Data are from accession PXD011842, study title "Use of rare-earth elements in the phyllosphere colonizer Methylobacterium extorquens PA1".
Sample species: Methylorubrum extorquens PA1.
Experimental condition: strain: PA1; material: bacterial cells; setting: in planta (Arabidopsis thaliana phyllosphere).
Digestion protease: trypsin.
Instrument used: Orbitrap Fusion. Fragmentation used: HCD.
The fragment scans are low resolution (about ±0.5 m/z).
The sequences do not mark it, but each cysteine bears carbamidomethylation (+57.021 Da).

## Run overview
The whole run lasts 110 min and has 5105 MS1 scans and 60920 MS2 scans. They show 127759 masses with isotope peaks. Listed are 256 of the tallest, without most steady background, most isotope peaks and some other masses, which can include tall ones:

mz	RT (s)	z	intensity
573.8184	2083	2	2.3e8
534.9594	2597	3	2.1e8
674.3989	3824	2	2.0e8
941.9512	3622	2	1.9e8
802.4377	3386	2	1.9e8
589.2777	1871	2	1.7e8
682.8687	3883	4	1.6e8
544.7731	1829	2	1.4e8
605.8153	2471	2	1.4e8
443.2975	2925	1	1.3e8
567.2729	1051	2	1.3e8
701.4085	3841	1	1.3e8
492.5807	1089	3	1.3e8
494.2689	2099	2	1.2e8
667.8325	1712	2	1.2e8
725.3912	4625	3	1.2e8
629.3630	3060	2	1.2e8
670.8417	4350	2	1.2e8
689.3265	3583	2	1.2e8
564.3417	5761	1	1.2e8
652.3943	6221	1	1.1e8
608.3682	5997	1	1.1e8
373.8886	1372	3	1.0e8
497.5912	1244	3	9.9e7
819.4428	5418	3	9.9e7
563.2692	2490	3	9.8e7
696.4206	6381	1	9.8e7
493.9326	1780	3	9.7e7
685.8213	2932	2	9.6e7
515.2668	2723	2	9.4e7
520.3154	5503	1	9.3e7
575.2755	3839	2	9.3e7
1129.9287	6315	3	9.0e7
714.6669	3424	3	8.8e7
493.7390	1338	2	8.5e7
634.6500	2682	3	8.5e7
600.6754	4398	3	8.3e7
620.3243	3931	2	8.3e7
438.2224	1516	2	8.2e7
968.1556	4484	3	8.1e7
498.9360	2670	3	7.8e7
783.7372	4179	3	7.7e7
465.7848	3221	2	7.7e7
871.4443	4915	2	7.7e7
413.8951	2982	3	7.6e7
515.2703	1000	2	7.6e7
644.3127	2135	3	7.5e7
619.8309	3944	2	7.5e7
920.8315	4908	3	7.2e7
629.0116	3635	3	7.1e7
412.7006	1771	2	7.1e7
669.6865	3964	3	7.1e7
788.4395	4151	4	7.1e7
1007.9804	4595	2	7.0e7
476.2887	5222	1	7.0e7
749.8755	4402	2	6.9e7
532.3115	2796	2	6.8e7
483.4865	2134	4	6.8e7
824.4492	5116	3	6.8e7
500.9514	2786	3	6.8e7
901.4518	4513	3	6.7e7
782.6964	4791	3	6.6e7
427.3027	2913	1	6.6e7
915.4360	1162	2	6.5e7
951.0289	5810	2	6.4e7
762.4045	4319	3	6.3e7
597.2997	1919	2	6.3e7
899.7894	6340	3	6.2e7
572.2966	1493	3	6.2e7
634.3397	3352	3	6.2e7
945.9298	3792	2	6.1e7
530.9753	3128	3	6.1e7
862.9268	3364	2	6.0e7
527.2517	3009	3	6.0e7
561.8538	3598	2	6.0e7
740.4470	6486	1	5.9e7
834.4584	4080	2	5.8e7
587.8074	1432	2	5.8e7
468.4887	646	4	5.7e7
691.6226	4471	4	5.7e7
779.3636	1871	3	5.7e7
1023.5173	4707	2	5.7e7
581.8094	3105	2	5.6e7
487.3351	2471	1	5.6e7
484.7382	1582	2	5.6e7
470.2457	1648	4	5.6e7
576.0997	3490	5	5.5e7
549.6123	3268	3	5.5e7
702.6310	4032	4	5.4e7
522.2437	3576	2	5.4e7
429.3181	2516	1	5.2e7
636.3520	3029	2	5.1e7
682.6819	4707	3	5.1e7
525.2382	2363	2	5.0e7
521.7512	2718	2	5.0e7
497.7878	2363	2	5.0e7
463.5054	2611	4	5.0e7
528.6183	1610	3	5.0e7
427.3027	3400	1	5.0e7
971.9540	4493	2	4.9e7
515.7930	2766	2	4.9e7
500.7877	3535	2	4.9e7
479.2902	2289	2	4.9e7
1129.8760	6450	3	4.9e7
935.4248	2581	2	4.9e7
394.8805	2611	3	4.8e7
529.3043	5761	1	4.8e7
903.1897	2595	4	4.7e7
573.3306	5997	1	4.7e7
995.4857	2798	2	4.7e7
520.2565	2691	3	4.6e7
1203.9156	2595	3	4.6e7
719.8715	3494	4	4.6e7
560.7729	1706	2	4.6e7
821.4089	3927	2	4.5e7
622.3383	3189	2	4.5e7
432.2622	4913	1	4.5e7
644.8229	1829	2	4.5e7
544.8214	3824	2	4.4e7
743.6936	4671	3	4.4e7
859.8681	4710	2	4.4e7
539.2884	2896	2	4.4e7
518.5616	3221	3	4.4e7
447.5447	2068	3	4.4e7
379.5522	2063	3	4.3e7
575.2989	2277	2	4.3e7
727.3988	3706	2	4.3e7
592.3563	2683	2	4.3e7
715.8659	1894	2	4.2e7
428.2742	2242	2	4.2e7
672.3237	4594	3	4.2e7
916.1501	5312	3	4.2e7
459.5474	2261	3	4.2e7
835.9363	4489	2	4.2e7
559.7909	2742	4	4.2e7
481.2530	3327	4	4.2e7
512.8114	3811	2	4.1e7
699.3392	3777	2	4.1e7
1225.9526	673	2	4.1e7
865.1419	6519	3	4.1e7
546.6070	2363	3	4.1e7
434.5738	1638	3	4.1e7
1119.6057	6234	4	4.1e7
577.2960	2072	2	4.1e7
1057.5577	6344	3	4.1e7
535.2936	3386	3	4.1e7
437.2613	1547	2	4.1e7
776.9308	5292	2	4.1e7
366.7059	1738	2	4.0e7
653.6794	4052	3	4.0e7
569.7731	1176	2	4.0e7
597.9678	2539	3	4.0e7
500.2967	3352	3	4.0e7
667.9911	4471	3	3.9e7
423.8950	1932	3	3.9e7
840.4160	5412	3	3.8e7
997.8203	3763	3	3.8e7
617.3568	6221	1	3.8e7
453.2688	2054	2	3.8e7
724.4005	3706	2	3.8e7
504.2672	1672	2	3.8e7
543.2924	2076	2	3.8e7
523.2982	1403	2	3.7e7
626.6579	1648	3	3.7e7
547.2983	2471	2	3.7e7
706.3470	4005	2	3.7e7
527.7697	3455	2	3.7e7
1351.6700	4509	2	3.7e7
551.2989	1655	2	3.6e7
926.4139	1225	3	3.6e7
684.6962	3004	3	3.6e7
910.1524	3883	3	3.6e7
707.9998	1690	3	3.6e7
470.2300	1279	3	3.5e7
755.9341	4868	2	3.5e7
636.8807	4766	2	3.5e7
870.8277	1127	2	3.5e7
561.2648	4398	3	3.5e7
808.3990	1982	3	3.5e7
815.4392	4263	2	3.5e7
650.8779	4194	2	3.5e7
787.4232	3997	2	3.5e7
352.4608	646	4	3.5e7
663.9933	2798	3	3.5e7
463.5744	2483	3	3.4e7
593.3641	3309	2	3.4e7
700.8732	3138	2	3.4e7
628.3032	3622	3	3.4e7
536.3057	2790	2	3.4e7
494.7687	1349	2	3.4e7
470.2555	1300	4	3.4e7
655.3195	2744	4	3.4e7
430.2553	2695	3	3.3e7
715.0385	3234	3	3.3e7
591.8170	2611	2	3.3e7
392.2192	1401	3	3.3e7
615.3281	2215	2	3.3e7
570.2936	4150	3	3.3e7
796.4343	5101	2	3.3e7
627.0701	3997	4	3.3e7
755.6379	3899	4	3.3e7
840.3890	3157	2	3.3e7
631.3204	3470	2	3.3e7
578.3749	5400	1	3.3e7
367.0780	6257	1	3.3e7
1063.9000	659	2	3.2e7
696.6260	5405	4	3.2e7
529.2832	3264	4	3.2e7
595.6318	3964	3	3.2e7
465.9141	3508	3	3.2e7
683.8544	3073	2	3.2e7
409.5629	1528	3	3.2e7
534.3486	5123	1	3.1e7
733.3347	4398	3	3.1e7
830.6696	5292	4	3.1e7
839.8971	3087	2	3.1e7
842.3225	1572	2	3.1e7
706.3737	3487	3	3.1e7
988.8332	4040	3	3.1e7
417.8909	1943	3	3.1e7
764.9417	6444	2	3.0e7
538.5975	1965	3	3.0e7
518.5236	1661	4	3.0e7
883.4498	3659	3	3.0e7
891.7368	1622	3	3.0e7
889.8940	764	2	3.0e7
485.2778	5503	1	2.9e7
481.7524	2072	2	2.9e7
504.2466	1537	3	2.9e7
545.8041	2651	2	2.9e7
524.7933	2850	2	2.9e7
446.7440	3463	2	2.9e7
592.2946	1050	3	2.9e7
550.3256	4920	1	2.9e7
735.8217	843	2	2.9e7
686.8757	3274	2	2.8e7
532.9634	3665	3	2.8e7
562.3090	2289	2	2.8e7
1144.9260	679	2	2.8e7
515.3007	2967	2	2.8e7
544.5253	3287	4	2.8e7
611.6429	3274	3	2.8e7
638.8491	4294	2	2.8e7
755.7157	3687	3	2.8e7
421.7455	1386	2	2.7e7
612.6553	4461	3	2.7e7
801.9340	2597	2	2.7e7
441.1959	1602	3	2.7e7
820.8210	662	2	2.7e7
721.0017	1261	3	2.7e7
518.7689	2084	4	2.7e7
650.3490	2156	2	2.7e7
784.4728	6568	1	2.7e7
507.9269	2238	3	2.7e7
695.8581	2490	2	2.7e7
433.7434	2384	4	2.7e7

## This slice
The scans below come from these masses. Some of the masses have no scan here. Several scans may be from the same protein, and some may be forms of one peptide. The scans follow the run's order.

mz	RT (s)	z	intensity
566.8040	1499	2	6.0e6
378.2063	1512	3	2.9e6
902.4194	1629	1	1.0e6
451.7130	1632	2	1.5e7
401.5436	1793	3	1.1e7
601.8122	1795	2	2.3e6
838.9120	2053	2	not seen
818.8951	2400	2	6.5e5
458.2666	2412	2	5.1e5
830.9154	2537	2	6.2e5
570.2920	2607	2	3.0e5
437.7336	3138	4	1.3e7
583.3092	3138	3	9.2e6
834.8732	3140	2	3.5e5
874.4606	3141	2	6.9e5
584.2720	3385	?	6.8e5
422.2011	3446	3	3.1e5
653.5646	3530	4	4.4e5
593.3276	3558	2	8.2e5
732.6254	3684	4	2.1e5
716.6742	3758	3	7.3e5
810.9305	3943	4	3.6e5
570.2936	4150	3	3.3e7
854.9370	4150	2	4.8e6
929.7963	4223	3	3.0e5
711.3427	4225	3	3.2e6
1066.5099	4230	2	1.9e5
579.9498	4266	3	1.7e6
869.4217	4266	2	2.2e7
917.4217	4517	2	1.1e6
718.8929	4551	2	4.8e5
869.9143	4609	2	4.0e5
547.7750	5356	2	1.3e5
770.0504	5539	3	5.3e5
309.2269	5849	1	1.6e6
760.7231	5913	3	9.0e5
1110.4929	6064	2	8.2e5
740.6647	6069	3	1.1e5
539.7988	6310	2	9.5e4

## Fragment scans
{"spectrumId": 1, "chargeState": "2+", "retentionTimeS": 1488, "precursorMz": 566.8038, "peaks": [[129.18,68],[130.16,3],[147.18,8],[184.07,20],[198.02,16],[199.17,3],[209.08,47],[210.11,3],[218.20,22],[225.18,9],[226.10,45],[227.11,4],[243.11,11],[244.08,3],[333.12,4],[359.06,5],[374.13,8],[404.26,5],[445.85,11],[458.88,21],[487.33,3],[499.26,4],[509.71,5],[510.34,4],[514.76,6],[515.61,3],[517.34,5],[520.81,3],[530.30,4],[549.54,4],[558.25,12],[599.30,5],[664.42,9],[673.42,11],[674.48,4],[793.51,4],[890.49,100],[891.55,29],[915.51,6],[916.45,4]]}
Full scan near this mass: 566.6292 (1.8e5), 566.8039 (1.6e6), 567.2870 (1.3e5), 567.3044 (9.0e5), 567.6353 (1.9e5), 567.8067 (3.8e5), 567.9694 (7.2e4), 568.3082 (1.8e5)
Peaks accounted for: [(147.18, "y1"), (218.20, "y2"), (333.12, "y3"), (404.26, "y4"), (517.34, "y5"), (664.42, "y6"), (793.51, "y7"), (890.49, "y8"), (445.85, "y8(2+)"), (243.11, "b2"), (915.51, "b8"), (129.18, "y1-18"), (499.26, "y5-18"), (225.18, "b2-18"), (226.10, "b2-17"), (599.30, "b5-17"), (891.55, "y8 iso1"), (916.45, "b8 iso1")]
Proposed peptide: NKPEFLADAK
Posterior probability: 99%
Not ruled out: -
From: Aldehyde dehydrogenase (aldA, A0A1S1P1Q5, Methylorubrum extorquens)

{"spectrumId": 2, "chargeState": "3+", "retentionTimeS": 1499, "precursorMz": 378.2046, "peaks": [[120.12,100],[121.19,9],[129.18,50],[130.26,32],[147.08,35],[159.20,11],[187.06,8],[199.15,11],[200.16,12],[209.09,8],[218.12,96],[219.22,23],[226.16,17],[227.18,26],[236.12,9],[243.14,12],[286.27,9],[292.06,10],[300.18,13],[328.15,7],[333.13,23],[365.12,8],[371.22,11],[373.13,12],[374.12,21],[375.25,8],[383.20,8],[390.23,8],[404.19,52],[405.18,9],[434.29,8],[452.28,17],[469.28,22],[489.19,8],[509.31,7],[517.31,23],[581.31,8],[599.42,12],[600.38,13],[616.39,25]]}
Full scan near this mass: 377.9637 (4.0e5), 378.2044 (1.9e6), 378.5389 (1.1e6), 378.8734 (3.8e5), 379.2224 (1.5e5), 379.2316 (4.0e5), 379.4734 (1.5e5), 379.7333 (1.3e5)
The same neutral mass as scan 1, at another charge and at about the same time. Shared peaks include scan 1's b2, y1, y2, y3, y4 and y5.
Peaks accounted for: [(147.08, "y1"), (218.12, "y2"), (333.13, "y3"), (404.19, "y4"), (517.31, "y5"), (243.14, "b2"), (469.28, "b4"), (616.39, "b5"), (365.12, "b6(2+)"), (129.18, "y1-18"), (200.16, "y2-18"), (120.12, "immonium F"), (405.18, "y4 iso1")]
Proposed peptide: NKPEFLADAK
Posterior probability: 99%
Not ruled out: -
From: Aldehyde dehydrogenase (aldA, A0A1S1P1Q5, Methylorubrum extorquens)

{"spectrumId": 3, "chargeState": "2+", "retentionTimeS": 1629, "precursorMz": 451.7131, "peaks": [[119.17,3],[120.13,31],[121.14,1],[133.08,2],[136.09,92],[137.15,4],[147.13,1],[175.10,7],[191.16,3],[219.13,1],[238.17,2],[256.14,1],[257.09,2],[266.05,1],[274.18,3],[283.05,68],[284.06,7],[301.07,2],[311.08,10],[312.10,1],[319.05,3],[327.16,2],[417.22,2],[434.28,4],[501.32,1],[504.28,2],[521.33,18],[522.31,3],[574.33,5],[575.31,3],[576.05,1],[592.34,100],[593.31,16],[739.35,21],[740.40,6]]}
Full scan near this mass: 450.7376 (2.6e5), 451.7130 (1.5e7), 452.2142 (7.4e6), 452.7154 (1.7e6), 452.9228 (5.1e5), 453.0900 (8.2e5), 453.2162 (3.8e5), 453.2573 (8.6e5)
Peaks accounted for: [(175.10, "y1"), (274.18, "y2"), (434.28, "y3"), (521.33, "y4"), (592.34, "y5"), (739.35, "y6"), (311.08, "b2"), (257.09, "y2-17"), (574.33, "y5-18"), (283.05, "a2"), (120.13, "immonium F"), (522.31, "y4 iso1"), (593.31, "y5 iso1"), (740.40, "y6 iso1")]
Proposed peptide: YFASCVR
Posterior probability: 99%
Not ruled out: -
From: Aldehyde dehydrogenase (aldA, A0A1S1P1Q5, Methylorubrum extorquens)

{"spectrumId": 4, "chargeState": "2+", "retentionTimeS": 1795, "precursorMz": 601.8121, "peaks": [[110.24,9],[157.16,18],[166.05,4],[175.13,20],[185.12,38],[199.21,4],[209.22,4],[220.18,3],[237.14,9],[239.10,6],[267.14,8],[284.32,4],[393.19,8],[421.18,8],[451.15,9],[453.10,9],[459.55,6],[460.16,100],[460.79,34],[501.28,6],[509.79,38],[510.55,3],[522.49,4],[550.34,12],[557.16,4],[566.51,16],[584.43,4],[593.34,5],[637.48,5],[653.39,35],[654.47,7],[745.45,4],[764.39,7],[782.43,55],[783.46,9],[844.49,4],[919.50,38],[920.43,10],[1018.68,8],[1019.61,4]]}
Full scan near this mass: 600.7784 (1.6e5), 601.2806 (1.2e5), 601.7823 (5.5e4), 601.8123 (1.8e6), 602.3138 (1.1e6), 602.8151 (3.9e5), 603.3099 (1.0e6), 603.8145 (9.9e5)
Peaks accounted for: [(175.13, "y1"), (453.10, "y3"), (653.39, "y5"), (782.43, "y6"), (919.50, "y7"), (460.16, "y7(2+)"), (1018.68, "y8"), (509.79, "y8(2+)"), (185.12, "b2"), (284.32, "b3"), (421.18, "b4"), (550.34, "b5"), (637.48, "b6"), (764.39, "y6-18"), (393.19, "a4"), (157.16, "a2 or y1-18"), (566.51, "y9(2+) or y4"), (110.24, "immonium H"), (654.47, "y5 iso1"), (783.46, "y6 iso1"), (920.43, "y7 iso1"), (1019.61, "y8 iso1")]
Proposed peptide: ALVHESIYDR
Posterior probability: 99%
Not ruled out: -
From: Aldehyde dehydrogenase (aldA, A0A1S1P1Q5, Methylorubrum extorquens)

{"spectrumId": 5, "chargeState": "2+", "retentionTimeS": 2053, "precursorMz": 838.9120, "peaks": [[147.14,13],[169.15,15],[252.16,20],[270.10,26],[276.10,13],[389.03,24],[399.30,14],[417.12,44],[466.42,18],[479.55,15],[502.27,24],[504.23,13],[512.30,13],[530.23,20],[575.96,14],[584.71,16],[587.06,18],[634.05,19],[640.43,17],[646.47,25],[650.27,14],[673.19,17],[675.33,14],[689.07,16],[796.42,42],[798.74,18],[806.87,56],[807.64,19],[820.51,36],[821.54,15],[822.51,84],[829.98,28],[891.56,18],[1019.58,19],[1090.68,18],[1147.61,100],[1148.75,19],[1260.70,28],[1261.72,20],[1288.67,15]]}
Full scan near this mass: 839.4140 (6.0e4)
Peaks accounted for: [(147.14, "y1"), (276.10, "y2"), (646.47, "y5"), (820.51, "y7"), (891.56, "y8"), (1019.58, "y9"), (1090.68, "y10"), (1147.61, "y11"), (1260.70, "y12"), (169.15, "b2"), (270.10, "b3"), (417.12, "b4"), (530.23, "b5"), (1288.67, "b13"), (252.16, "b3-18"), (399.30, "b4-18"), (512.30, "b5-18"), (640.43, "b7-18"), (502.27, "a5"), (829.98, "parent-18(2+)"), (821.54, "y7 iso1"), (1148.75, "y11 iso1"), (1261.72, "y12 iso1")]
Proposed peptide: PATM(ox)IGAQASSEQLEK
Posterior probability: 99%
Not ruled out: -
From: Aldehyde dehydrogenase (aldA, A0A1S1P1Q5, Methylorubrum extorquens)

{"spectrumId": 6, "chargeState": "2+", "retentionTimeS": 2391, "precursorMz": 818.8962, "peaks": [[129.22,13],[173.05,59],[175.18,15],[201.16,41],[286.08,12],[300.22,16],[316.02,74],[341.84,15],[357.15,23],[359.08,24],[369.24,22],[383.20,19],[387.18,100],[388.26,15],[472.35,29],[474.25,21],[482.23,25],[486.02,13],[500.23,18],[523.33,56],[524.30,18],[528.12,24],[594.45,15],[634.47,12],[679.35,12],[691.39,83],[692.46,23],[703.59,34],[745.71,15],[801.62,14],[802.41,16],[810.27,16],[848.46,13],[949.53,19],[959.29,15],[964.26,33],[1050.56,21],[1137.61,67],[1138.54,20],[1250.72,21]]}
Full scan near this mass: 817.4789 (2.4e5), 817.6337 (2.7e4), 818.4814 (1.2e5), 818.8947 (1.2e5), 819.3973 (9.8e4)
Peaks accounted for: [(523.33, "y6"), (594.45, "y7"), (691.39, "y8"), (949.53, "y10"), (1050.56, "y11"), (1137.61, "y12"), (1250.72, "y13"), (201.16, "b2"), (316.02, "b3"), (387.18, "b4"), (500.23, "b5"), (802.41, "y9-18"), (369.24, "b4-18"), (482.23, "b5-18"), (173.05, "a2"), (472.35, "a5"), (810.27, "parent-18(2+)"), (388.26, "b4 iso1"), (524.30, "y6 iso1"), (692.46, "y8 iso1"), (1138.54, "y12 iso1")]
Proposed peptide: TVDAISTEEPAPHAGAA
Posterior probability: 99%
Not ruled out: -
From: Transglutaminase family protein (KEC54_14760, A0AAX3W8Z2, Methylorubrum extorquens)

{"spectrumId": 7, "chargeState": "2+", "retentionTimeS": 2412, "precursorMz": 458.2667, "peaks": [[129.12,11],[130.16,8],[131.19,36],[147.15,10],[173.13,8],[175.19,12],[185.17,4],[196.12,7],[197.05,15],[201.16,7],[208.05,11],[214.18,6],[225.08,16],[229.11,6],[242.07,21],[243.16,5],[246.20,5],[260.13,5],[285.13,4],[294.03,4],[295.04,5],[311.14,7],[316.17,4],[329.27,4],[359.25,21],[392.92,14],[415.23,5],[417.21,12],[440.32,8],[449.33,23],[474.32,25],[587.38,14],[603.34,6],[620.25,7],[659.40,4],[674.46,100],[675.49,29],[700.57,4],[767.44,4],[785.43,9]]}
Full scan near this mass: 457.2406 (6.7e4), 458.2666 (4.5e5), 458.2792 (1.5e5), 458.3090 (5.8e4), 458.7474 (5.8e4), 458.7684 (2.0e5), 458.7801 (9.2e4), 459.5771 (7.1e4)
Peaks accounted for: [(175.19, "y1"), (246.20, "y2"), (359.25, "y3"), (474.32, "y4"), (587.38, "y5"), (674.46, "y6"), (242.07, "b2"), (329.27, "b3"), (785.43, "y7-17"), (392.92, "y7-18(2+)"), (225.08, "b2-17"), (311.14, "b3-18"), (214.18, "a2"), (449.33, "parent-18(2+)"), (675.49, "y6 iso1")]
Proposed peptide: LQSLDIAR
Posterior probability: 99%
Not ruled out: -
From: Transglutaminase family protein (KEC54_14760, A0AAX3W8Z2, Methylorubrum extorquens)

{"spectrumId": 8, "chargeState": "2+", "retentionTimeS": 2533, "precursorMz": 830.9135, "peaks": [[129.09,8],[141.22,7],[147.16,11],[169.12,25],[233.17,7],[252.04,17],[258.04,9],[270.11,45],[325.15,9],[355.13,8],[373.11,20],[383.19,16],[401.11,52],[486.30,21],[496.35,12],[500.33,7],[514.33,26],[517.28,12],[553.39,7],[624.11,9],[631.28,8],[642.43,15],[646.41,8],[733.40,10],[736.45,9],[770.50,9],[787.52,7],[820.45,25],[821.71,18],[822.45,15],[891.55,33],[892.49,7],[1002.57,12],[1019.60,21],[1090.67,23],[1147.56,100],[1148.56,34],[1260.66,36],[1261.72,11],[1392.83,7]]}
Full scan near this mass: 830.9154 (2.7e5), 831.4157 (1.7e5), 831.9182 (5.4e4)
Relative to scan 5, the neutral mass is about 16.00 Da lighter. The peaks in common include scan 5's y1, y5, y7, y8, y9, y10, y11 and y12. Moved by the same mass: scan 5's b4 to 401.11, b5 to 514.33.
Peaks accounted for: [(147.16, "y1"), (517.28, "y4"), (646.41, "y5"), (733.40, "y6"), (820.45, "y7"), (891.55, "y8"), (1019.60, "y9"), (1090.67, "y10"), (1147.56, "y11"), (1260.66, "y12"), (169.12, "b2"), (270.11, "b3"), (401.11, "b4"), (514.33, "b5"), (642.43, "b7"), (770.50, "b8"), (129.09, "y1-18"), (500.33, "y4-17"), (1002.57, "y9-17"), (252.04, "b3-18"), (383.19, "b4-18"), (496.35, "b5-18"), (553.39, "b6-18"), (141.22, "a2"), (486.30, "a5"), (821.71, "parent-18(2+)"), (892.49, "y8 iso1"), (1148.56, "y11 iso1"), (1261.72, "y12 iso1")]
Proposed peptide: PATMIGAQASSEQLEK
Posterior probability: 99%
Not ruled out: -
From: Aldehyde dehydrogenase (aldA, A0A1S1P1Q5, Methylorubrum extorquens)

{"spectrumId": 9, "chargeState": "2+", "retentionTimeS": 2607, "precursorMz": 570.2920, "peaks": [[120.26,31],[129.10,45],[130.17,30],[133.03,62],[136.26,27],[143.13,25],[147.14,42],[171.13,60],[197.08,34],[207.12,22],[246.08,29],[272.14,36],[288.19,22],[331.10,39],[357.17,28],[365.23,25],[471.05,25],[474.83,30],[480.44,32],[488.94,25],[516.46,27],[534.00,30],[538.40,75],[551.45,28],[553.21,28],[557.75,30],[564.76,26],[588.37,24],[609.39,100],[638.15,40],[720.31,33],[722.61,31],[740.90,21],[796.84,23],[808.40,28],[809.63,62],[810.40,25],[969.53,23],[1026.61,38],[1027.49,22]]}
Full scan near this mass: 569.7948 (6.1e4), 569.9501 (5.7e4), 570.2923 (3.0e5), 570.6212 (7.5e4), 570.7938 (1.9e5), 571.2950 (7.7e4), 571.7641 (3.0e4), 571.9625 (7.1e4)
Peaks accounted for: [(147.14, "y1"), (246.08, "y2"), (538.40, "y4"), (609.39, "y5"), (722.61, "y6"), (809.63, "y7"), (969.53, "y8"), (1026.61, "y9"), (171.13, "b2"), (331.10, "b3"), (129.10, "y1-18"), (357.17, "y3-18"), (143.13, "a2"), (136.26, "immonium Y"), (1027.49, "y9 iso1")]
Proposed peptide: LGCSLAYEVK
Posterior probability: 99%
Not ruled out: -
From: Transglutaminase family protein (KEC54_14760, A0AAX3W8Z2, Methylorubrum extorquens)

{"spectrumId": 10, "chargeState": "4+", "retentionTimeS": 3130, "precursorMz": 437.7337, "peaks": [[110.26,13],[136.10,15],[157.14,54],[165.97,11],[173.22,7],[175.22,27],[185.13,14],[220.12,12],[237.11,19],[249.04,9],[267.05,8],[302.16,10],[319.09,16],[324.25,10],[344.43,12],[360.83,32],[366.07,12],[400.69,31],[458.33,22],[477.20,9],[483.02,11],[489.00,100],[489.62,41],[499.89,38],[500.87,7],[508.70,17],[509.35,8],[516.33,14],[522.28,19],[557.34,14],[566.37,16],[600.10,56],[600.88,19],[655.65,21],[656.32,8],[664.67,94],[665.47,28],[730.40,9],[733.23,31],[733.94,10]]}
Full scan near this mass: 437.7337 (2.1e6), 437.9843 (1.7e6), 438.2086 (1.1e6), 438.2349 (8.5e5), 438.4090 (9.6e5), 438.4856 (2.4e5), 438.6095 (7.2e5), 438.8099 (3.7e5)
Compared with scan 4, the neutral mass is about 545.30 Da heavier. The peaks in common include that scan's b2 and y1. Shifted by that mass, divided by the ion's charge: scan 4's y7(2+) to 733.23 (y11(2+) here).
Peaks accounted for: [(175.22, "y1"), (360.83, "y5(2+)"), (499.89, "y7(2+)"), (600.10, "y9(2+)"), (400.69, "y9(3+)"), (664.67, "y10(2+)"), (733.23, "y11(2+)"), (489.00, "y11(3+)"), (185.13, "b2"), (319.09, "b6(2+)"), (157.14, "a2 or y1-18"), (522.28, "y12(3+) or a5"), (110.26, "immonium H"), (136.10, "immonium Y")]
Proposed peptide: ALVHESIYDRFIER
Posterior probability: 99%
Not ruled out: -
From: Aldehyde dehydrogenase (aldA, A0A1S1P1Q5, Methylorubrum extorquens)

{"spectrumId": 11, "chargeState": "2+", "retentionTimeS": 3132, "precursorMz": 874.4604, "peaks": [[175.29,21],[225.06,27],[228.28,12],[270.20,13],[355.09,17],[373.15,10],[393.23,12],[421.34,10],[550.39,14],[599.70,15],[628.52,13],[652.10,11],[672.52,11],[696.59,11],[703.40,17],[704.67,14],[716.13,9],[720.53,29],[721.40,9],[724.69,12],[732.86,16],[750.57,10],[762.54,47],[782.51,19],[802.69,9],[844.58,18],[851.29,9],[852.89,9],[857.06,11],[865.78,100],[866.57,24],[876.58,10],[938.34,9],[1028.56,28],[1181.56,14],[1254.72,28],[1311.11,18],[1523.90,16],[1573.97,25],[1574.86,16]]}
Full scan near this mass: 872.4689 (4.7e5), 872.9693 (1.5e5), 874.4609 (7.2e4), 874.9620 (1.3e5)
Compared with scan 4, the neutral mass is about 545.30 Da heavier. Recurring here: scan 4's b4, b5 and y1. Moved by the same mass, divided by the ion's charge: that scan's y7(2+) to 732.86 (y11(2+) here), y8(2+) to 782.51 (y12(2+) here).
Peaks accounted for: [(175.29, "y1"), (720.53, "y5"), (732.86, "y11(2+)"), (782.51, "y12(2+)"), (421.34, "b4"), (550.39, "b5"), (750.57, "b7"), (1028.56, "b9"), (1573.97, "b13"), (703.40, "y5-17"), (865.78, "parent-18(2+)"), (721.40, "y5 iso1"), (1574.86, "b13 iso1")]
Proposed peptide: ALVHESIYDRFIER
Posterior probability: 99%
Not ruled out: -
From: Aldehyde dehydrogenase (aldA, A0A1S1P1Q5, Methylorubrum extorquens)

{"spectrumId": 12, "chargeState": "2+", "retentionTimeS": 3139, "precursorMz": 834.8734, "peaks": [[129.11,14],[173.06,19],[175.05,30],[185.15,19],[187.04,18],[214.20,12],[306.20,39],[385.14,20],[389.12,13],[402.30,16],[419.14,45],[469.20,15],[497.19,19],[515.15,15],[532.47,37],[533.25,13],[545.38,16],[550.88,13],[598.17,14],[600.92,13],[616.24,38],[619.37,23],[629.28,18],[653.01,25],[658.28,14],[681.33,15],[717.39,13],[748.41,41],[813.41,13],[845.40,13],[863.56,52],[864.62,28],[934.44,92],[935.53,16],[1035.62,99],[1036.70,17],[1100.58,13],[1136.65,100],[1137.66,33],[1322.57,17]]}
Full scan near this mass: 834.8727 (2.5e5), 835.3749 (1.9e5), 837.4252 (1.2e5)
Peaks accounted for: [(175.05, "y1"), (306.20, "y2"), (419.14, "y3"), (532.47, "y4"), (619.37, "y5"), (748.41, "y6"), (863.56, "y7"), (934.44, "y8"), (1035.62, "y9"), (1136.65, "y10"), (1322.57, "y12"), (402.30, "y3-17"), (845.40, "y7-18"), (653.01, "y12-18(2+)"), (214.20, "b3-18"), (515.15, "b6-18"), (616.24, "b7-18"), (717.39, "b8-18"), (864.62, "y7 iso1"), (935.53, "y8 iso1"), (1036.70, "y9 iso1"), (1137.66, "y10 iso1")]
Proposed peptide: GSSDGETTADESLLMR
Posterior probability: 99%
Not ruled out: -
From: Transglutaminase family protein (KEC54_14760, A0AAX3W8Z2, Methylorubrum extorquens)

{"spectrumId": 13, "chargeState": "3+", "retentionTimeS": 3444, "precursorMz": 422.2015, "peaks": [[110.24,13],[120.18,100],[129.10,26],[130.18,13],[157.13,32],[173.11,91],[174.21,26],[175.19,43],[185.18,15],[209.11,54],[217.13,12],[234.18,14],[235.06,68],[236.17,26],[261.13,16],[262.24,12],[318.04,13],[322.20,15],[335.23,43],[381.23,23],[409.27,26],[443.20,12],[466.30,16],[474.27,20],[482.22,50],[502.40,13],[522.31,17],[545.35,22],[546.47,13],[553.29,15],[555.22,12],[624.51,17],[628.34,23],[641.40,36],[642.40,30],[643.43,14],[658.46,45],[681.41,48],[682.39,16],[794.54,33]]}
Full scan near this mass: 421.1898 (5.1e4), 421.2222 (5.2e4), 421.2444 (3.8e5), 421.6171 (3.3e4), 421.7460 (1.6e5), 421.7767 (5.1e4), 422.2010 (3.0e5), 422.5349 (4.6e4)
Peaks accounted for: [(175.19, "y1"), (335.23, "y2"), (482.22, "y3"), (553.29, "y4"), (624.51, "y5"), (681.41, "y6"), (794.54, "y7"), (641.40, "b6"), (157.13, "y1-18"), (235.06, "a2"), (110.24, "immonium H"), (120.18, "immonium F"), (682.39, "y6 iso1")]
Proposed peptide: DFAHLGAAFCR
Posterior probability: 99%
Not ruled out: -
From: Transglutaminase family protein (KEC54_14760, A0AAX3W8Z2, Methylorubrum extorquens)

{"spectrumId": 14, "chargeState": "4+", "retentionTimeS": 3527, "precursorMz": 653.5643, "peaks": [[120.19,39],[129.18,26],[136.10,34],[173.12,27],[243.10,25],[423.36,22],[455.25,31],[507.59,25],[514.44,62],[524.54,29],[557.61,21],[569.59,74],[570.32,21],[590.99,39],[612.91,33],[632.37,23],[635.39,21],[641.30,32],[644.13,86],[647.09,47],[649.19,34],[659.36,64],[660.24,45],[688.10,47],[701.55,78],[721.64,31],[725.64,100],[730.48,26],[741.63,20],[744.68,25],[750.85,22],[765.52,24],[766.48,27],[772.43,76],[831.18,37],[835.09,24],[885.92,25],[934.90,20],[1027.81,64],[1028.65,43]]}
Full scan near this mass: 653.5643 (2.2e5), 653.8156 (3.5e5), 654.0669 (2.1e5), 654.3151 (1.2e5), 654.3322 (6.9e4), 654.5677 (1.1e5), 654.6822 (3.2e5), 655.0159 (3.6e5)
Peaks accounted for: [(455.25, "y4"), (730.48, "y6"), (1027.81, "y9"), (514.44, "y9(2+)"), (644.13, "y11(2+)"), (725.64, "y12(2+)"), (659.36, "b6"), (772.43, "b7"), (129.18, "y1-18"), (243.10, "y2-18"), (641.30, "b6-18"), (649.19, "parent-18(4+)"), (120.19, "immonium F"), (136.10, "immonium Y"), (1028.65, "y9 iso1")]
Proposed peptide: (carb)-GTREGDLADGFYMQPTVFKGHNK
Posterior probability: 30%
Not ruled out: -
From: Aldehyde dehydrogenase (aldA, A0A1S1P1Q5, Methylorubrum extorquens), if the peptide is right

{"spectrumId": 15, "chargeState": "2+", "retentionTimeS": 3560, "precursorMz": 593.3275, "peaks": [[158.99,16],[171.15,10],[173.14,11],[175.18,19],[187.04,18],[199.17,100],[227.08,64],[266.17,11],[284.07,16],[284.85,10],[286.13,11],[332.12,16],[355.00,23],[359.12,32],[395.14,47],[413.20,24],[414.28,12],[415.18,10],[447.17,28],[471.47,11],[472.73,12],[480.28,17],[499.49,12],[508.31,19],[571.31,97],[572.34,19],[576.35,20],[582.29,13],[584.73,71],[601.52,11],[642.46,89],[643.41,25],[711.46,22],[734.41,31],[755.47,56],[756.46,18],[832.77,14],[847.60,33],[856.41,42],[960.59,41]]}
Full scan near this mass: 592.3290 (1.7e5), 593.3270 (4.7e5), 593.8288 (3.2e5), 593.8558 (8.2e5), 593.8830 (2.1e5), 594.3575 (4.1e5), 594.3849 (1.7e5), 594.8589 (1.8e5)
Peaks accounted for: [(175.18, "y1"), (359.12, "y3"), (571.31, "y5"), (286.13, "y5(2+)"), (642.46, "y6"), (755.47, "y7"), (856.41, "y8"), (199.17, "b2-18"), (413.20, "b4-18"), (584.73, "parent-18(2+)"), (572.34, "y5 iso1"), (643.41, "y6 iso1"), (756.46, "y7 iso1")]
Proposed peptide: ESLTLAPDLAR
Posterior probability: 99%
Not ruled out: -
From: Transglutaminase family protein (KEC54_14760, A0AAX3W8Z2, Methylorubrum extorquens)

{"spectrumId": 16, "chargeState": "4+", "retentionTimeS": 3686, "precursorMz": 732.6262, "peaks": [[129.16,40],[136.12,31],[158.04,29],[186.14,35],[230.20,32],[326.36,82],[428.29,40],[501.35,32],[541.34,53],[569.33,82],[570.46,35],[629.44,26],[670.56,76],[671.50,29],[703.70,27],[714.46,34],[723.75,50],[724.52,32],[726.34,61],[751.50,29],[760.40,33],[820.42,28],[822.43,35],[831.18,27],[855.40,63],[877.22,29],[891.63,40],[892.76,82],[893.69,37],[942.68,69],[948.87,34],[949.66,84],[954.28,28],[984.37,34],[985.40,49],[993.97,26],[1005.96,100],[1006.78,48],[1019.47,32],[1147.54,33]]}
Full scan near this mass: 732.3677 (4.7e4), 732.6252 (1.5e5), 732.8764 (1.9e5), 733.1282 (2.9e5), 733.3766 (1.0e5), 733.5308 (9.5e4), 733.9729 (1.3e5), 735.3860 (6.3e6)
Relative to scan 8, the neutral mass is about 1266.66 Da heavier. Shared peaks include scan 8's y7, y8 and y11.
Peaks accounted for: [(820.42, "y7"), (891.63, "y8"), (1147.54, "y11"), (831.18, "y16(2+)"), (993.97, "y19(2+)"), (569.33, "b5"), (670.56, "b6"), (855.40, "b8"), (942.68, "b9"), (629.44, "y5-17"), (129.16, "a1 or y1-18"), (1019.47, "y9 or b20(2+)"), (570.46, "b5 iso1"), (671.50, "b6 iso1")]
Proposed peptide: RVEAITQGSPLDPATMIGAQASSEQLEK
Posterior probability: 90%
Not ruled out: -
From: Aldehyde dehydrogenase (aldA, A0A1S1P1Q5, Methylorubrum extorquens)

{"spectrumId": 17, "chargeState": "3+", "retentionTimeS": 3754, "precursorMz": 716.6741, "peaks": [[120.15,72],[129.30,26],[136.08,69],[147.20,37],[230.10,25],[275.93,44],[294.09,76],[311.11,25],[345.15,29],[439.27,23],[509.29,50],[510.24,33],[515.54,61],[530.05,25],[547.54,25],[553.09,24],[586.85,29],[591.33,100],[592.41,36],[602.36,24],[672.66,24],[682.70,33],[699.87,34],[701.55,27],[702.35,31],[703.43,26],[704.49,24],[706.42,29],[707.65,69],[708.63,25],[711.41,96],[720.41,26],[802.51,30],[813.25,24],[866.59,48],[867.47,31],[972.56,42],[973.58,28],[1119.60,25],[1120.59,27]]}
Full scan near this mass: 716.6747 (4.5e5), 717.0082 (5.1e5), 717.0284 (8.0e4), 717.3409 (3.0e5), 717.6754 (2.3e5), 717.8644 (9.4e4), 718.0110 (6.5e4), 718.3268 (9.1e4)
Peaks accounted for: [(147.20, "y1"), (294.09, "y2"), (591.33, "y5"), (866.59, "y7"), (515.54, "y8(2+)"), (972.56, "b10"), (1119.60, "b11"), (129.30, "y1-18"), (706.42, "b13-18(2+)"), (120.15, "immonium F"), (136.08, "immonium Y"), (592.41, "y5 iso1"), (867.47, "y7 iso1"), (973.58, "b10 iso1")]
Proposed peptide: GTREGDLADGFYM(ox)QPTVFK
Posterior probability: 90%
Not ruled out: -
From: Aldehyde dehydrogenase (aldA, A0A1S1P1Q5, Methylorubrum extorquens)

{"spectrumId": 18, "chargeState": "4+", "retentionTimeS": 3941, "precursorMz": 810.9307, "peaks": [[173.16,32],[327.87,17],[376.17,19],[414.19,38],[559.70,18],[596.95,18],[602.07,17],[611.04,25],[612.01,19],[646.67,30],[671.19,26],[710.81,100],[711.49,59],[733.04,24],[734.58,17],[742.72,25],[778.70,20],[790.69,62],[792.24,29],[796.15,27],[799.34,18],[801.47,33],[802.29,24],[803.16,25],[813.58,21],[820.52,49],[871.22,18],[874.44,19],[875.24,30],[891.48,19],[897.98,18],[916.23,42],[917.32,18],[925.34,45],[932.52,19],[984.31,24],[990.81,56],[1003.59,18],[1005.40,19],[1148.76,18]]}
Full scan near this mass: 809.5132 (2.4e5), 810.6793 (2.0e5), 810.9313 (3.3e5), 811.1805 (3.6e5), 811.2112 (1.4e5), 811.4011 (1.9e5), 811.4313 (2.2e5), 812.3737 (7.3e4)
Peaks accounted for: [(646.67, "y5"), (820.52, "y7"), (891.48, "y8"), (733.04, "b14(2+)"), (790.69, "b15(2+)"), (925.34, "b18(2+)"), (990.81, "b19(2+)"), (916.23, "b18-18(2+)"), (874.44, "y8-17 or b17(2+)")]
Proposed peptide: AIKRVEAITQGSPLDPATMIGAQASSEQLEK selected as M+1
Posterior probability: 90%
Not ruled out: -
From: Aldehyde dehydrogenase (aldA, A0A1S1P1Q5, Methylorubrum extorquens)

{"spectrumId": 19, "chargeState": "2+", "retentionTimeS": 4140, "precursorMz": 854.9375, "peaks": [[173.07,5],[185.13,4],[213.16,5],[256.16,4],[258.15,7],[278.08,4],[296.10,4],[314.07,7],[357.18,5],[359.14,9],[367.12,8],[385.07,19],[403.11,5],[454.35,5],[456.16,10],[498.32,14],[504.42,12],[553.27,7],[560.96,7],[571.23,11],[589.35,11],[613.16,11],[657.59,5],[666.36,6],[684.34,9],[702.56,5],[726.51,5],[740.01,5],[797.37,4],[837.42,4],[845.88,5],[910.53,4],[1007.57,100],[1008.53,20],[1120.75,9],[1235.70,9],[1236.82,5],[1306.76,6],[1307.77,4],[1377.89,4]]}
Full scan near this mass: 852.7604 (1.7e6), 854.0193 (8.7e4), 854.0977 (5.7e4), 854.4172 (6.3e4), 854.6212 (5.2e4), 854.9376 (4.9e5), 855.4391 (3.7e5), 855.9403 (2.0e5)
Peaks accounted for: [(498.32, "y3"), (613.16, "y4"), (726.51, "y5"), (797.37, "y6"), (910.53, "y7"), (1007.57, "y8"), (504.42, "y8(2+)"), (1120.75, "y9"), (560.96, "y9(2+)"), (1235.70, "y10"), (1306.76, "y11"), (1377.89, "y12"), (740.01, "y13(2+)"), (403.11, "b4"), (589.35, "b6"), (702.56, "b7"), (213.16, "b2-18"), (314.07, "b3-18"), (571.23, "b6-18"), (684.34, "b7-18"), (456.16, "b5-18 or y7(2+)"), (1008.53, "y8 iso1"), (1236.82, "y10 iso1"), (1307.77, "y11 iso1")]
Proposed peptide: ETTAADIPLAIDHWR
Posterior probability: 99%
Not ruled out: -
From: Aldehyde dehydrogenase (aldA, A0A1S1P1Q5, Methylorubrum extorquens)

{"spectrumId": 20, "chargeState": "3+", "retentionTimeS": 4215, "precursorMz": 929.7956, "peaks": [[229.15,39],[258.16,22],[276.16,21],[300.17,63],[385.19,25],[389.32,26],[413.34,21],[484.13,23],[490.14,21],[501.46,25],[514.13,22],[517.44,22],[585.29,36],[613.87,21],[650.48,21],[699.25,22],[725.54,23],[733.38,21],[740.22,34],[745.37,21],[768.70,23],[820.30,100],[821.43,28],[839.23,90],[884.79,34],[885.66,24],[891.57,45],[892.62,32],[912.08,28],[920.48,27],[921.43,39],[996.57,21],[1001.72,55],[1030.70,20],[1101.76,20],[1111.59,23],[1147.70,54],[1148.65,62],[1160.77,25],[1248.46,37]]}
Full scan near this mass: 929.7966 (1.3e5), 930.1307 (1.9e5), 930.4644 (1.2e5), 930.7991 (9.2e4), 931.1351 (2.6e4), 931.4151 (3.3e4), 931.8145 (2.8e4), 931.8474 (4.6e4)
Relative to scan 5, this peptide measures about 1110.56 Da heavier. Shared peaks include that scan's y2, y7, y8 and y11.
Peaks accounted for: [(276.16, "y2"), (389.32, "y3"), (517.44, "y4"), (733.38, "y6"), (820.30, "y7"), (891.57, "y8"), (1147.70, "y11"), (839.23, "y16(2+)"), (1001.72, "y19(2+)"), (229.15, "b2"), (300.17, "b3"), (413.34, "b4"), (514.13, "b5"), (699.25, "b7"), (996.57, "b10"), (1111.59, "b11"), (884.79, "b18(2+)"), (258.16, "y2-18"), (821.43, "y7 iso1"), (892.62, "y8 iso1")]
Proposed peptide: VEAITQGSPLDPATM(ox)IGAQASSEQLEK
Posterior probability: 99%
Not ruled out: -
From: Aldehyde dehydrogenase (aldA, A0A1S1P1Q5, Methylorubrum extorquens)

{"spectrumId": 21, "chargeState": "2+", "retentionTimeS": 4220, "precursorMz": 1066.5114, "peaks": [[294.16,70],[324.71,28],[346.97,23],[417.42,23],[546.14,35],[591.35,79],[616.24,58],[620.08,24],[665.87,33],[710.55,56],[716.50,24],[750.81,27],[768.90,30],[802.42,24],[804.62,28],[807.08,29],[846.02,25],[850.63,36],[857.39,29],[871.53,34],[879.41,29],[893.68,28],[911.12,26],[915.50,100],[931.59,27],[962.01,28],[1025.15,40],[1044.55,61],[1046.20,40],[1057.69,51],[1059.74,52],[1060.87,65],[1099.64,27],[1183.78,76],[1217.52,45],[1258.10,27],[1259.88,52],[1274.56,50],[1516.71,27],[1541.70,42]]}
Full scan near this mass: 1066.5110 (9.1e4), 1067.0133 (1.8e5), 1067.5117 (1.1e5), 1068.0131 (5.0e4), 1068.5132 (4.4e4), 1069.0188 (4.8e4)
Compared with scan 17, the neutral mass is about 15.99 Da lighter. Shared peaks include scan 17's y2 and y5. Moved by the same mass: that scan's y7 to 850.63.
Peaks accounted for: [(294.16, "y2"), (591.35, "y5"), (850.63, "y7"), (1217.52, "y10"), (1516.71, "y13"), (616.24, "b6"), (915.50, "b9"), (1541.70, "b14"), (911.12, "b17-18(2+)"), (1057.69, "parent-18(2+)")]
Proposed peptide: GTREGDLADGFYMQPTVFK
Posterior probability: 90%
Not ruled out: -
From: Aldehyde dehydrogenase (aldA, A0A1S1P1Q5, Methylorubrum extorquens)

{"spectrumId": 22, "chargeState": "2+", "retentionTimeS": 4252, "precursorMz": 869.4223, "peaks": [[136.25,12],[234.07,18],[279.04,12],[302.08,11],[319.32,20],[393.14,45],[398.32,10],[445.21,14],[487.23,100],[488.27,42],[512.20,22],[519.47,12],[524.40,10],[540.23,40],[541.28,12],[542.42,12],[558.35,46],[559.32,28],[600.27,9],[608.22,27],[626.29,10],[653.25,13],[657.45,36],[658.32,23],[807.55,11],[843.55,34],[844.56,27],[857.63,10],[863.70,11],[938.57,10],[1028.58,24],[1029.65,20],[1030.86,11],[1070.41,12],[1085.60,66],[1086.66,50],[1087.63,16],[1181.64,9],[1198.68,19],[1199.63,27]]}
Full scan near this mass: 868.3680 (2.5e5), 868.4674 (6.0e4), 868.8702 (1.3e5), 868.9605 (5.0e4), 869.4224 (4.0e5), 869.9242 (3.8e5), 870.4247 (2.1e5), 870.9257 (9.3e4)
Peaks accounted for: [(319.32, "y3"), (487.23, "y5"), (558.35, "y6"), (657.45, "y7"), (843.55, "y8"), (1028.58, "y10"), (1085.60, "y11"), (1198.68, "y12"), (279.04, "b2"), (393.14, "b3"), (540.23, "b4"), (653.25, "b5"), (1181.64, "y12-17"), (512.20, "a4"), (488.27, "y5 iso1"), (1029.65, "y10 iso1"), (1086.66, "y11 iso1")]
Proposed peptide: YDNFIGGQWVAPASGR
Posterior probability: 99%
Not ruled out: -
From: Aldehyde dehydrogenase (aldA, A0A1S1P1Q5, Methylorubrum extorquens)

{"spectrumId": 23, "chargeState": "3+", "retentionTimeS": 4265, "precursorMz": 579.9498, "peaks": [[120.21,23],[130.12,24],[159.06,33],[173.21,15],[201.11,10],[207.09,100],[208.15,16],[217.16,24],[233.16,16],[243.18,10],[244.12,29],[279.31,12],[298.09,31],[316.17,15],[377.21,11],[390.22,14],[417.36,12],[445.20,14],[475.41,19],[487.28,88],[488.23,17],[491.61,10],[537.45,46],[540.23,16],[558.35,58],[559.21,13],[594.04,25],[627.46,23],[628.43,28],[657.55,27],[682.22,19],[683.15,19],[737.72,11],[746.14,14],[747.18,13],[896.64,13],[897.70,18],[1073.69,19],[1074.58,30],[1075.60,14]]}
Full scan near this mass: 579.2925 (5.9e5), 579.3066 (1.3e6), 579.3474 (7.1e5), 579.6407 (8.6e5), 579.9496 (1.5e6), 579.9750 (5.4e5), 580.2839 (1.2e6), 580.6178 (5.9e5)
Same neutral mass as scan 22, at another charge and at about the same time. The peaks in common include scan 22's b2, b4, y5, y6 and y7.
Peaks accounted for: [(390.22, "y4"), (487.28, "y5"), (244.12, "y5(2+)"), (558.35, "y6"), (657.55, "y7"), (279.31, "b2"), (540.23, "b4"), (120.21, "immonium F"), (159.06, "immonium W"), (488.23, "y5 iso1"), (559.21, "y6 iso1")]
Proposed peptide: YDNFIGGQWVAPASGR
Posterior probability: 90%
Not ruled out: -
From: Aldehyde dehydrogenase (aldA, A0A1S1P1Q5, Methylorubrum extorquens)

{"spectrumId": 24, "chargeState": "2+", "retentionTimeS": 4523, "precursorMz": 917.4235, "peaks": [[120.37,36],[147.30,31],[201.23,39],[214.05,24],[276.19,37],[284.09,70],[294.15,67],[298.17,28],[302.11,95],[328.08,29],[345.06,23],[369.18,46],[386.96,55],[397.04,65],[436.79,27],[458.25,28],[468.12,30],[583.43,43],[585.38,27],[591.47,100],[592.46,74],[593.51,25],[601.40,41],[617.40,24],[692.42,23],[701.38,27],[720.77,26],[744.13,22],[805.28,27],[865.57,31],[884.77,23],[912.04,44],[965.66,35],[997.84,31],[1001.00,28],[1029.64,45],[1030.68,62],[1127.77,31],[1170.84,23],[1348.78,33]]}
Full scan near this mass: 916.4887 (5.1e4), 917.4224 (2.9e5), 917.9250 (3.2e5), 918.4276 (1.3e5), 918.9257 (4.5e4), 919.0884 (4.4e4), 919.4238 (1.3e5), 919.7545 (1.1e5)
Against scan 17, this peptide measures about 314.17 Da lighter. Recurring here: that scan's y1, y2 and y5.
Peaks accounted for: [(147.30, "y1"), (294.15, "y2"), (591.47, "y5"), (1029.64, "y8"), (617.40, "y10(2+)"), (1348.78, "y11"), (302.11, "b3"), (601.40, "b6"), (276.19, "y2-18"), (583.43, "b6-18"), (458.25, "a5"), (701.38, "y12-18(2+) or y6-18"), (120.37, "immonium F")]
Proposed peptide: EGDLADGFYM(ox)QPTVFK
Posterior probability: 90%
Not ruled out: -
From: Aldehyde dehydrogenase (aldA, A0A1S1P1Q5, Methylorubrum extorquens)

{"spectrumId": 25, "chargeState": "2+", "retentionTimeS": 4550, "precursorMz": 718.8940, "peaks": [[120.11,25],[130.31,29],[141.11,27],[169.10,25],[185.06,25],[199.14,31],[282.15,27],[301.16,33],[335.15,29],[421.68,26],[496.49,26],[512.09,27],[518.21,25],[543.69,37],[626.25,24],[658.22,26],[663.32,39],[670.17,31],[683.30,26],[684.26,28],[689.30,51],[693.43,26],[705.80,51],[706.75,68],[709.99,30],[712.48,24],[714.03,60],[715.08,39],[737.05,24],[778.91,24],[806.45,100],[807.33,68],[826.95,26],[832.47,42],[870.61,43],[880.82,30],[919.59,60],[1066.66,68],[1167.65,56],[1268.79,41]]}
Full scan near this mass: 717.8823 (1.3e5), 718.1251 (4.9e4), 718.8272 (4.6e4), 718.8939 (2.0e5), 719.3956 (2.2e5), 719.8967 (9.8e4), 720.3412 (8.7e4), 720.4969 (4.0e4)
Peaks accounted for: [(806.45, "y7"), (919.59, "y8"), (1066.66, "y9"), (1167.65, "y10"), (1268.79, "y11"), (683.30, "y12(2+)"), (169.10, "b2"), (518.21, "b5"), (141.11, "a2"), (709.99, "parent-18(2+)"), (120.11, "immonium F")]
Proposed peptide: APTTFIFNVEVAK
Posterior probability: 99%
Not ruled out: -
From: Transglutaminase family protein (KEC54_14760, A0AAX3W8Z2, Methylorubrum extorquens)

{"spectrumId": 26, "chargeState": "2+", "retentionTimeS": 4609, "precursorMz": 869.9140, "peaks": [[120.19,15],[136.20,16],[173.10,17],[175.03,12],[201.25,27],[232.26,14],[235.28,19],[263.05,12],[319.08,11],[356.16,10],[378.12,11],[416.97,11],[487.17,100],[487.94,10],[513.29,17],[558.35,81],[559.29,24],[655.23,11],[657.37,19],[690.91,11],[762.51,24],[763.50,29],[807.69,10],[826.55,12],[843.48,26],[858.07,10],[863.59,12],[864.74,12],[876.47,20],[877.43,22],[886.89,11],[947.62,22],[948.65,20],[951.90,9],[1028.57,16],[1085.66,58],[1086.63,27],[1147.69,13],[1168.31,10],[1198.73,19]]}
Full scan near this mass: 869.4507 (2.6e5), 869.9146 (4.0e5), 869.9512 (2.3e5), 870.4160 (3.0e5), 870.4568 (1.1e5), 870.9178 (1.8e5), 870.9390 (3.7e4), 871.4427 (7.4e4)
Compared with scan 22, the neutral mass is about 0.98 Da heavier. Shared peaks include scan 22's y3, y5, y6, y7, y8, y10, y11 and y12.
Peaks accounted for: [(175.03, "y1"), (232.26, "y2"), (319.08, "y3"), (487.17, "y5"), (558.35, "y6"), (657.37, "y7"), (843.48, "y8"), (1028.57, "y10"), (1085.66, "y11"), (1198.73, "y12"), (826.55, "y8-17"), (513.29, "a4"), (120.19, "immonium F"), (559.29, "y6 iso1"), (1086.63, "y11 iso1")]
Proposed peptide: YDN(deam)FIGGQWVAPASGR
Posterior probability: 95%
Not ruled out: -
From: Aldehyde dehydrogenase (aldA, A0A1S1P1Q5, Methylorubrum extorquens)

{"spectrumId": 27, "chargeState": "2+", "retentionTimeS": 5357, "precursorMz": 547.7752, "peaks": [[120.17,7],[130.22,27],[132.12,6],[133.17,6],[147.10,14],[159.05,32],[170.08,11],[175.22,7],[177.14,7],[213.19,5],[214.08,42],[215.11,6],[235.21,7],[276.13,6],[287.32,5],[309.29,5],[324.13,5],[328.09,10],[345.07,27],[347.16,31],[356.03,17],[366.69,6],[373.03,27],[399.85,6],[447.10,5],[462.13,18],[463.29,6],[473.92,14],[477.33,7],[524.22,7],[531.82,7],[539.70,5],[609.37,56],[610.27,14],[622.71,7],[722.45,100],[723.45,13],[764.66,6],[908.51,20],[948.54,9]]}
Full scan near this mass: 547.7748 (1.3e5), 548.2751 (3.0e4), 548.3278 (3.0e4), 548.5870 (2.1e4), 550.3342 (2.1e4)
Peaks accounted for: [(175.22, "y1"), (276.13, "y2"), (347.16, "y3"), (462.13, "y4"), (609.37, "y5"), (722.45, "y6"), (908.51, "y7"), (373.03, "b2"), (345.07, "a2"), (120.17, "immonium F"), (463.29, "y4 iso1"), (610.27, "y5 iso1"), (723.45, "y6 iso1")]
Proposed peptide: WWLFDATR
Posterior probability: 99%
Not ruled out: -
From: Transglutaminase family protein (KEC54_14760, A0AAX3W8Z2, Methylorubrum extorquens)

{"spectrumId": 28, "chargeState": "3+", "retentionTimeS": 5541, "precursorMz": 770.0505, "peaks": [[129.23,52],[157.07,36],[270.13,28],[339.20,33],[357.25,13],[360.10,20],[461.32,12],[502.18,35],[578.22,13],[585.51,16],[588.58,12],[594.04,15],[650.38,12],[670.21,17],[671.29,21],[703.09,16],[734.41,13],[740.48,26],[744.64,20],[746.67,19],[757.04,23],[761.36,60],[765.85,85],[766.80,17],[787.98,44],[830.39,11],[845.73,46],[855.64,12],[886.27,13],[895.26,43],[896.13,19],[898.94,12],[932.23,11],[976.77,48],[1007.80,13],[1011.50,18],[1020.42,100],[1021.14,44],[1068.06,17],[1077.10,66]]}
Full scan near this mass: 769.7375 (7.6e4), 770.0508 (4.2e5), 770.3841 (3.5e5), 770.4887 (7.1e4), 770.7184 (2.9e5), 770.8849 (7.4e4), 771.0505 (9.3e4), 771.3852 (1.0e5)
Peaks accounted for: [(360.10, "y4"), (461.32, "y5"), (703.09, "y13(2+)"), (845.73, "y16(2+)"), (895.26, "y17(2+)"), (976.77, "y18(2+)"), (1020.42, "y19(2+)"), (157.07, "b1"), (270.13, "b2"), (357.25, "b3"), (339.20, "b3-18"), (502.18, "b4-18"), (650.38, "b11-18(2+)"), (129.23, "a1"), (734.41, "y7 or b6"), (787.98, "y15(2+) or b14(2+)")]
Proposed peptide: (carb)-ILSYVDIGRQEGAECLTGGAR
Posterior probability: 85%
Not ruled out: -
From: Aldehyde dehydrogenase (aldA, A0A1S1P1Q5, Methylorubrum extorquens)

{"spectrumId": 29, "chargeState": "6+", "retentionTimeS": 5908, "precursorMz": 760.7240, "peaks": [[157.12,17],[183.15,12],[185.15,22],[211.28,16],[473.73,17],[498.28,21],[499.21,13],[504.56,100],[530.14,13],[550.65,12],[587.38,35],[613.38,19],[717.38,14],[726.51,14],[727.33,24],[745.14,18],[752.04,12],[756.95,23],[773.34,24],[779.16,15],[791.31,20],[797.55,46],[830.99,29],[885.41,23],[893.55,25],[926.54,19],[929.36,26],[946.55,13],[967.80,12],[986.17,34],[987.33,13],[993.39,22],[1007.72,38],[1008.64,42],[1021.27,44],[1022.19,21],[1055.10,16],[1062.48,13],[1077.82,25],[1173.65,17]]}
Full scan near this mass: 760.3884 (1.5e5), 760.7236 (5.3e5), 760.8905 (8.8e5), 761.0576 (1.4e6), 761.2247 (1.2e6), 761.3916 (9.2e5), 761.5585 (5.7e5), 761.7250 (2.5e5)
Against scan 19, this peptide measures about 2850.44 Da heavier. Shared peaks include scan 19's y3, y4, y5, y6, y8 and y8(2+).
Peaks accounted for: [(498.28, "y3"), (613.38, "y4"), (726.51, "y5"), (797.55, "y6"), (1007.72, "y8"), (504.56, "y8(2+)"), (926.54, "y24(3+)"), (185.15, "b2"), (587.38, "b5"), (530.14, "b9(2+)"), (1173.65, "b10"), (157.12, "a2 or y1-18")]
Proposed peptide: IADRMEDNLDLIALAETWDNGKPIRETTAADIPLAIDHWR
Posterior probability: 90%
Not ruled out: -
From: Aldehyde dehydrogenase (aldA, A0A1S1P1Q5, Methylorubrum extorquens)

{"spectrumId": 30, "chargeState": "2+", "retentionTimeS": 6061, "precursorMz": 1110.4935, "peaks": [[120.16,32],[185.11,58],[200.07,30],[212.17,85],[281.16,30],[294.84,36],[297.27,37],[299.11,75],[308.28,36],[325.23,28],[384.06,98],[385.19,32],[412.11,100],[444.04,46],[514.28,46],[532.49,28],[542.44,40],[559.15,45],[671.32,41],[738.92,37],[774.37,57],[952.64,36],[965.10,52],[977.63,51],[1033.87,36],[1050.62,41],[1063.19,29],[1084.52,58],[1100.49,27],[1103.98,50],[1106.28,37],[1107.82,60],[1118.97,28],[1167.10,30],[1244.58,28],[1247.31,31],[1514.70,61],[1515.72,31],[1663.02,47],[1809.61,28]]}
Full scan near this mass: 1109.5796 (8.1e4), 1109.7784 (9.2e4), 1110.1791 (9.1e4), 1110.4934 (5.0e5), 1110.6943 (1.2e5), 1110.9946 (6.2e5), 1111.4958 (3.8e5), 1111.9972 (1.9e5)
Peaks accounted for: [(671.32, "y5"), (1514.70, "y13"), (185.11, "b2"), (299.11, "b3"), (412.11, "b4"), (559.15, "b5"), (977.63, "b9"), (281.16, "b3-18"), (120.16, "immonium F"), (1515.72, "y13 iso1")]
Proposed peptide: SPNIFFGDVVNEDDDFFDK
Posterior probability: 90%
Not ruled out: -
From: Aldehyde dehydrogenase (aldA, A0A1S1P1Q5, Methylorubrum extorquens)

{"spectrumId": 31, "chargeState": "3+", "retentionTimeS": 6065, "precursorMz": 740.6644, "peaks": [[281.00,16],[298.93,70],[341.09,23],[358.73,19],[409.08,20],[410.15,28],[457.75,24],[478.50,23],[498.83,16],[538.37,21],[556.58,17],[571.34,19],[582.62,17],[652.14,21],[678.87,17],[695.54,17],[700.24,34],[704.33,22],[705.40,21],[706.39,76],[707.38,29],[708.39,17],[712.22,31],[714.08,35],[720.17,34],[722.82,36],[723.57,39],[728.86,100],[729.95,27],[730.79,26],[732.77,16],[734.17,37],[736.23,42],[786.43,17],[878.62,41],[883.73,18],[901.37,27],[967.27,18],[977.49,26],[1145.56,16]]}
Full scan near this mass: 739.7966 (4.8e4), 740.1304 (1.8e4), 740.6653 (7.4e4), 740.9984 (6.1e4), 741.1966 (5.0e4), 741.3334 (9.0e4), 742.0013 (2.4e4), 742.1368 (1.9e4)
Peaks accounted for: [(409.08, "y3"), (786.43, "y6"), (901.37, "y7"), (706.39, "b6"), (977.49, "b9"), (707.38, "b6 iso1")]
Proposed peptide: SPNIFFGDVVNEDDDFFDK
Posterior probability: 99%
Not ruled out: -
From: Aldehyde dehydrogenase (aldA, A0A1S1P1Q5, Methylorubrum extorquens)

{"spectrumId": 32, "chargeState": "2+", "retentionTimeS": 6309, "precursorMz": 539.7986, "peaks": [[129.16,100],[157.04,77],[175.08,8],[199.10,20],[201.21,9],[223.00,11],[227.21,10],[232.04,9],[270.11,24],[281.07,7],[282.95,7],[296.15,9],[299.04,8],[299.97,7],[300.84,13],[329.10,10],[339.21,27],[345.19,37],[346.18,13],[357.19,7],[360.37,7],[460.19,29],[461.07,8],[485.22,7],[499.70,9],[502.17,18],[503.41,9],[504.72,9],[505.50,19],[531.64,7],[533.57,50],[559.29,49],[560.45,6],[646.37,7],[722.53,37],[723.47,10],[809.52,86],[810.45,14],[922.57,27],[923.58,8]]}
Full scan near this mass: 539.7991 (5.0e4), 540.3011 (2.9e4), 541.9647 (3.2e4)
Compared with scan 28, this peptide measures about 1229.55 Da lighter. Recurring here: scan 28's b1, b2 and b3.
Peaks accounted for: [(175.08, "y1"), (232.04, "y2"), (345.19, "y3"), (460.19, "y4"), (559.29, "y5"), (722.53, "y6"), (809.52, "y7"), (922.57, "y8"), (157.04, "b1"), (270.11, "b2"), (357.19, "b3"), (339.21, "b3-18"), (502.17, "b4-18"), (129.16, "a1"), (329.10, "a3"), (461.07, "y4 iso1"), (560.45, "y5 iso1"), (723.47, "y6 iso1"), (810.45, "y7 iso1"), (923.58, "y8 iso1")]
Proposed peptide: (carb)-ILSYVDIGR
Posterior probability: 90%
Not ruled out: -
From: Aldehyde dehydrogenase (aldA, A0A1S1P1Q5, Methylorubrum extorquens)

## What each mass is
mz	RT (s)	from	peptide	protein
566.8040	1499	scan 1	NKPEFLADAK	aldA
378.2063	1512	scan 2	NKPEFLADAK	aldA
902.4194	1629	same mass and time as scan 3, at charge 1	YFASCVR	aldA
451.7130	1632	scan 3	YFASCVR	aldA
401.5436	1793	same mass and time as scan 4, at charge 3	ALVHESIYDR	aldA
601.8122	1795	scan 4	ALVHESIYDR	aldA
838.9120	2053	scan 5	PATM(ox)IGAQASSEQLEK	aldA
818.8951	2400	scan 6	TVDAISTEEPAPHAGAA	Transglutaminase family protein (A0AAX3W8Z2)
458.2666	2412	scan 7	LQSLDIAR	Transglutaminase family protein (A0AAX3W8Z2)
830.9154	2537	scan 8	PATMIGAQASSEQLEK	aldA
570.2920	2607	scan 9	LGCSLAYEVK	Transglutaminase family protein (A0AAX3W8Z2)
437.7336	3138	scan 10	ALVHESIYDRFIER	aldA
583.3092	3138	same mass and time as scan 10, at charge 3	ALVHESIYDRFIER	aldA
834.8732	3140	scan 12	GSSDGETTADESLLMR	Transglutaminase family protein (A0AAX3W8Z2)
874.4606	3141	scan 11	ALVHESIYDRFIER	aldA
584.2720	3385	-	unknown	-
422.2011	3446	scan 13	DFAHLGAAFCR	Transglutaminase family protein (A0AAX3W8Z2)
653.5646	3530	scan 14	(carb)-GTREGDLADGFYMQPTVFKGHNK (only a guess)	aldA, if the peptide is right
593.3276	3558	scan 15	ESLTLAPDLAR	Transglutaminase family protein (A0AAX3W8Z2)
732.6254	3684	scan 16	RVEAITQGSPLDPATMIGAQASSEQLEK	aldA
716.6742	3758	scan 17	GTREGDLADGFYM(ox)QPTVFK	aldA
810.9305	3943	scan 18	AIKRVEAITQGSPLDPATMIGAQASSEQLEK selected as M+1	aldA
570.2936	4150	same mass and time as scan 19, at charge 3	ETTAADIPLAIDHWR	aldA
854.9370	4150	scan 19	ETTAADIPLAIDHWR	aldA
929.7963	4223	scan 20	VEAITQGSPLDPATM(ox)IGAQASSEQLEK	aldA
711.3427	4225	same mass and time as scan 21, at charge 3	GTREGDLADGFYMQPTVFK	aldA
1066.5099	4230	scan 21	GTREGDLADGFYMQPTVFK	aldA
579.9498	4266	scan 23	YDNFIGGQWVAPASGR	aldA
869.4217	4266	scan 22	YDNFIGGQWVAPASGR	aldA
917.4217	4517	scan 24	EGDLADGFYM(ox)QPTVFK	aldA
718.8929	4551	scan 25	APTTFIFNVEVAK	Transglutaminase family protein (A0AAX3W8Z2)
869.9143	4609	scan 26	YDN(deam)FIGGQWVAPASGR	aldA
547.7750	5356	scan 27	WWLFDATR	Transglutaminase family protein (A0AAX3W8Z2)
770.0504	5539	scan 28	(carb)-ILSYVDIGRQEGAECLTGGAR	aldA
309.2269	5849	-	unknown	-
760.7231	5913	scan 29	IADRMEDNLDLIALAETWDNGKPIRETTAADIPLAIDHWR	aldA
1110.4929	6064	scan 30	SPNIFFGDVVNEDDDFFDK	aldA
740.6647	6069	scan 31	SPNIFFGDVVNEDDDFFDK	aldA
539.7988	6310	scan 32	(carb)-ILSYVDIGR	aldA

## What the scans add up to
- Scans 1, 2, 3, 4, 5, 8, 10, 11, 16, 17, 18, 19, 20, 21, 22, 23, 24, 26, 28, 29, 30, 31 and 32: 16 peptides of Aldehyde dehydrogenase (aldA, A0A1S1P1Q5, Methylorubrum extorquens). These scans cover residues 2-11, 20-35, 88-134, 268-286 and 308-392 of its 507 residues. Scan 14 may belong here too.
- Scans 6, 7, 9, 12, 13, 15, 25 and 27: 8 peptides of Transglutaminase family protein (KEC54_14760, A0AAX3W8Z2, Methylorubrum extorquens). These scans cover residues 5-46, 149-164, 170-180, 213-220 and 270-286 of its 286 residues.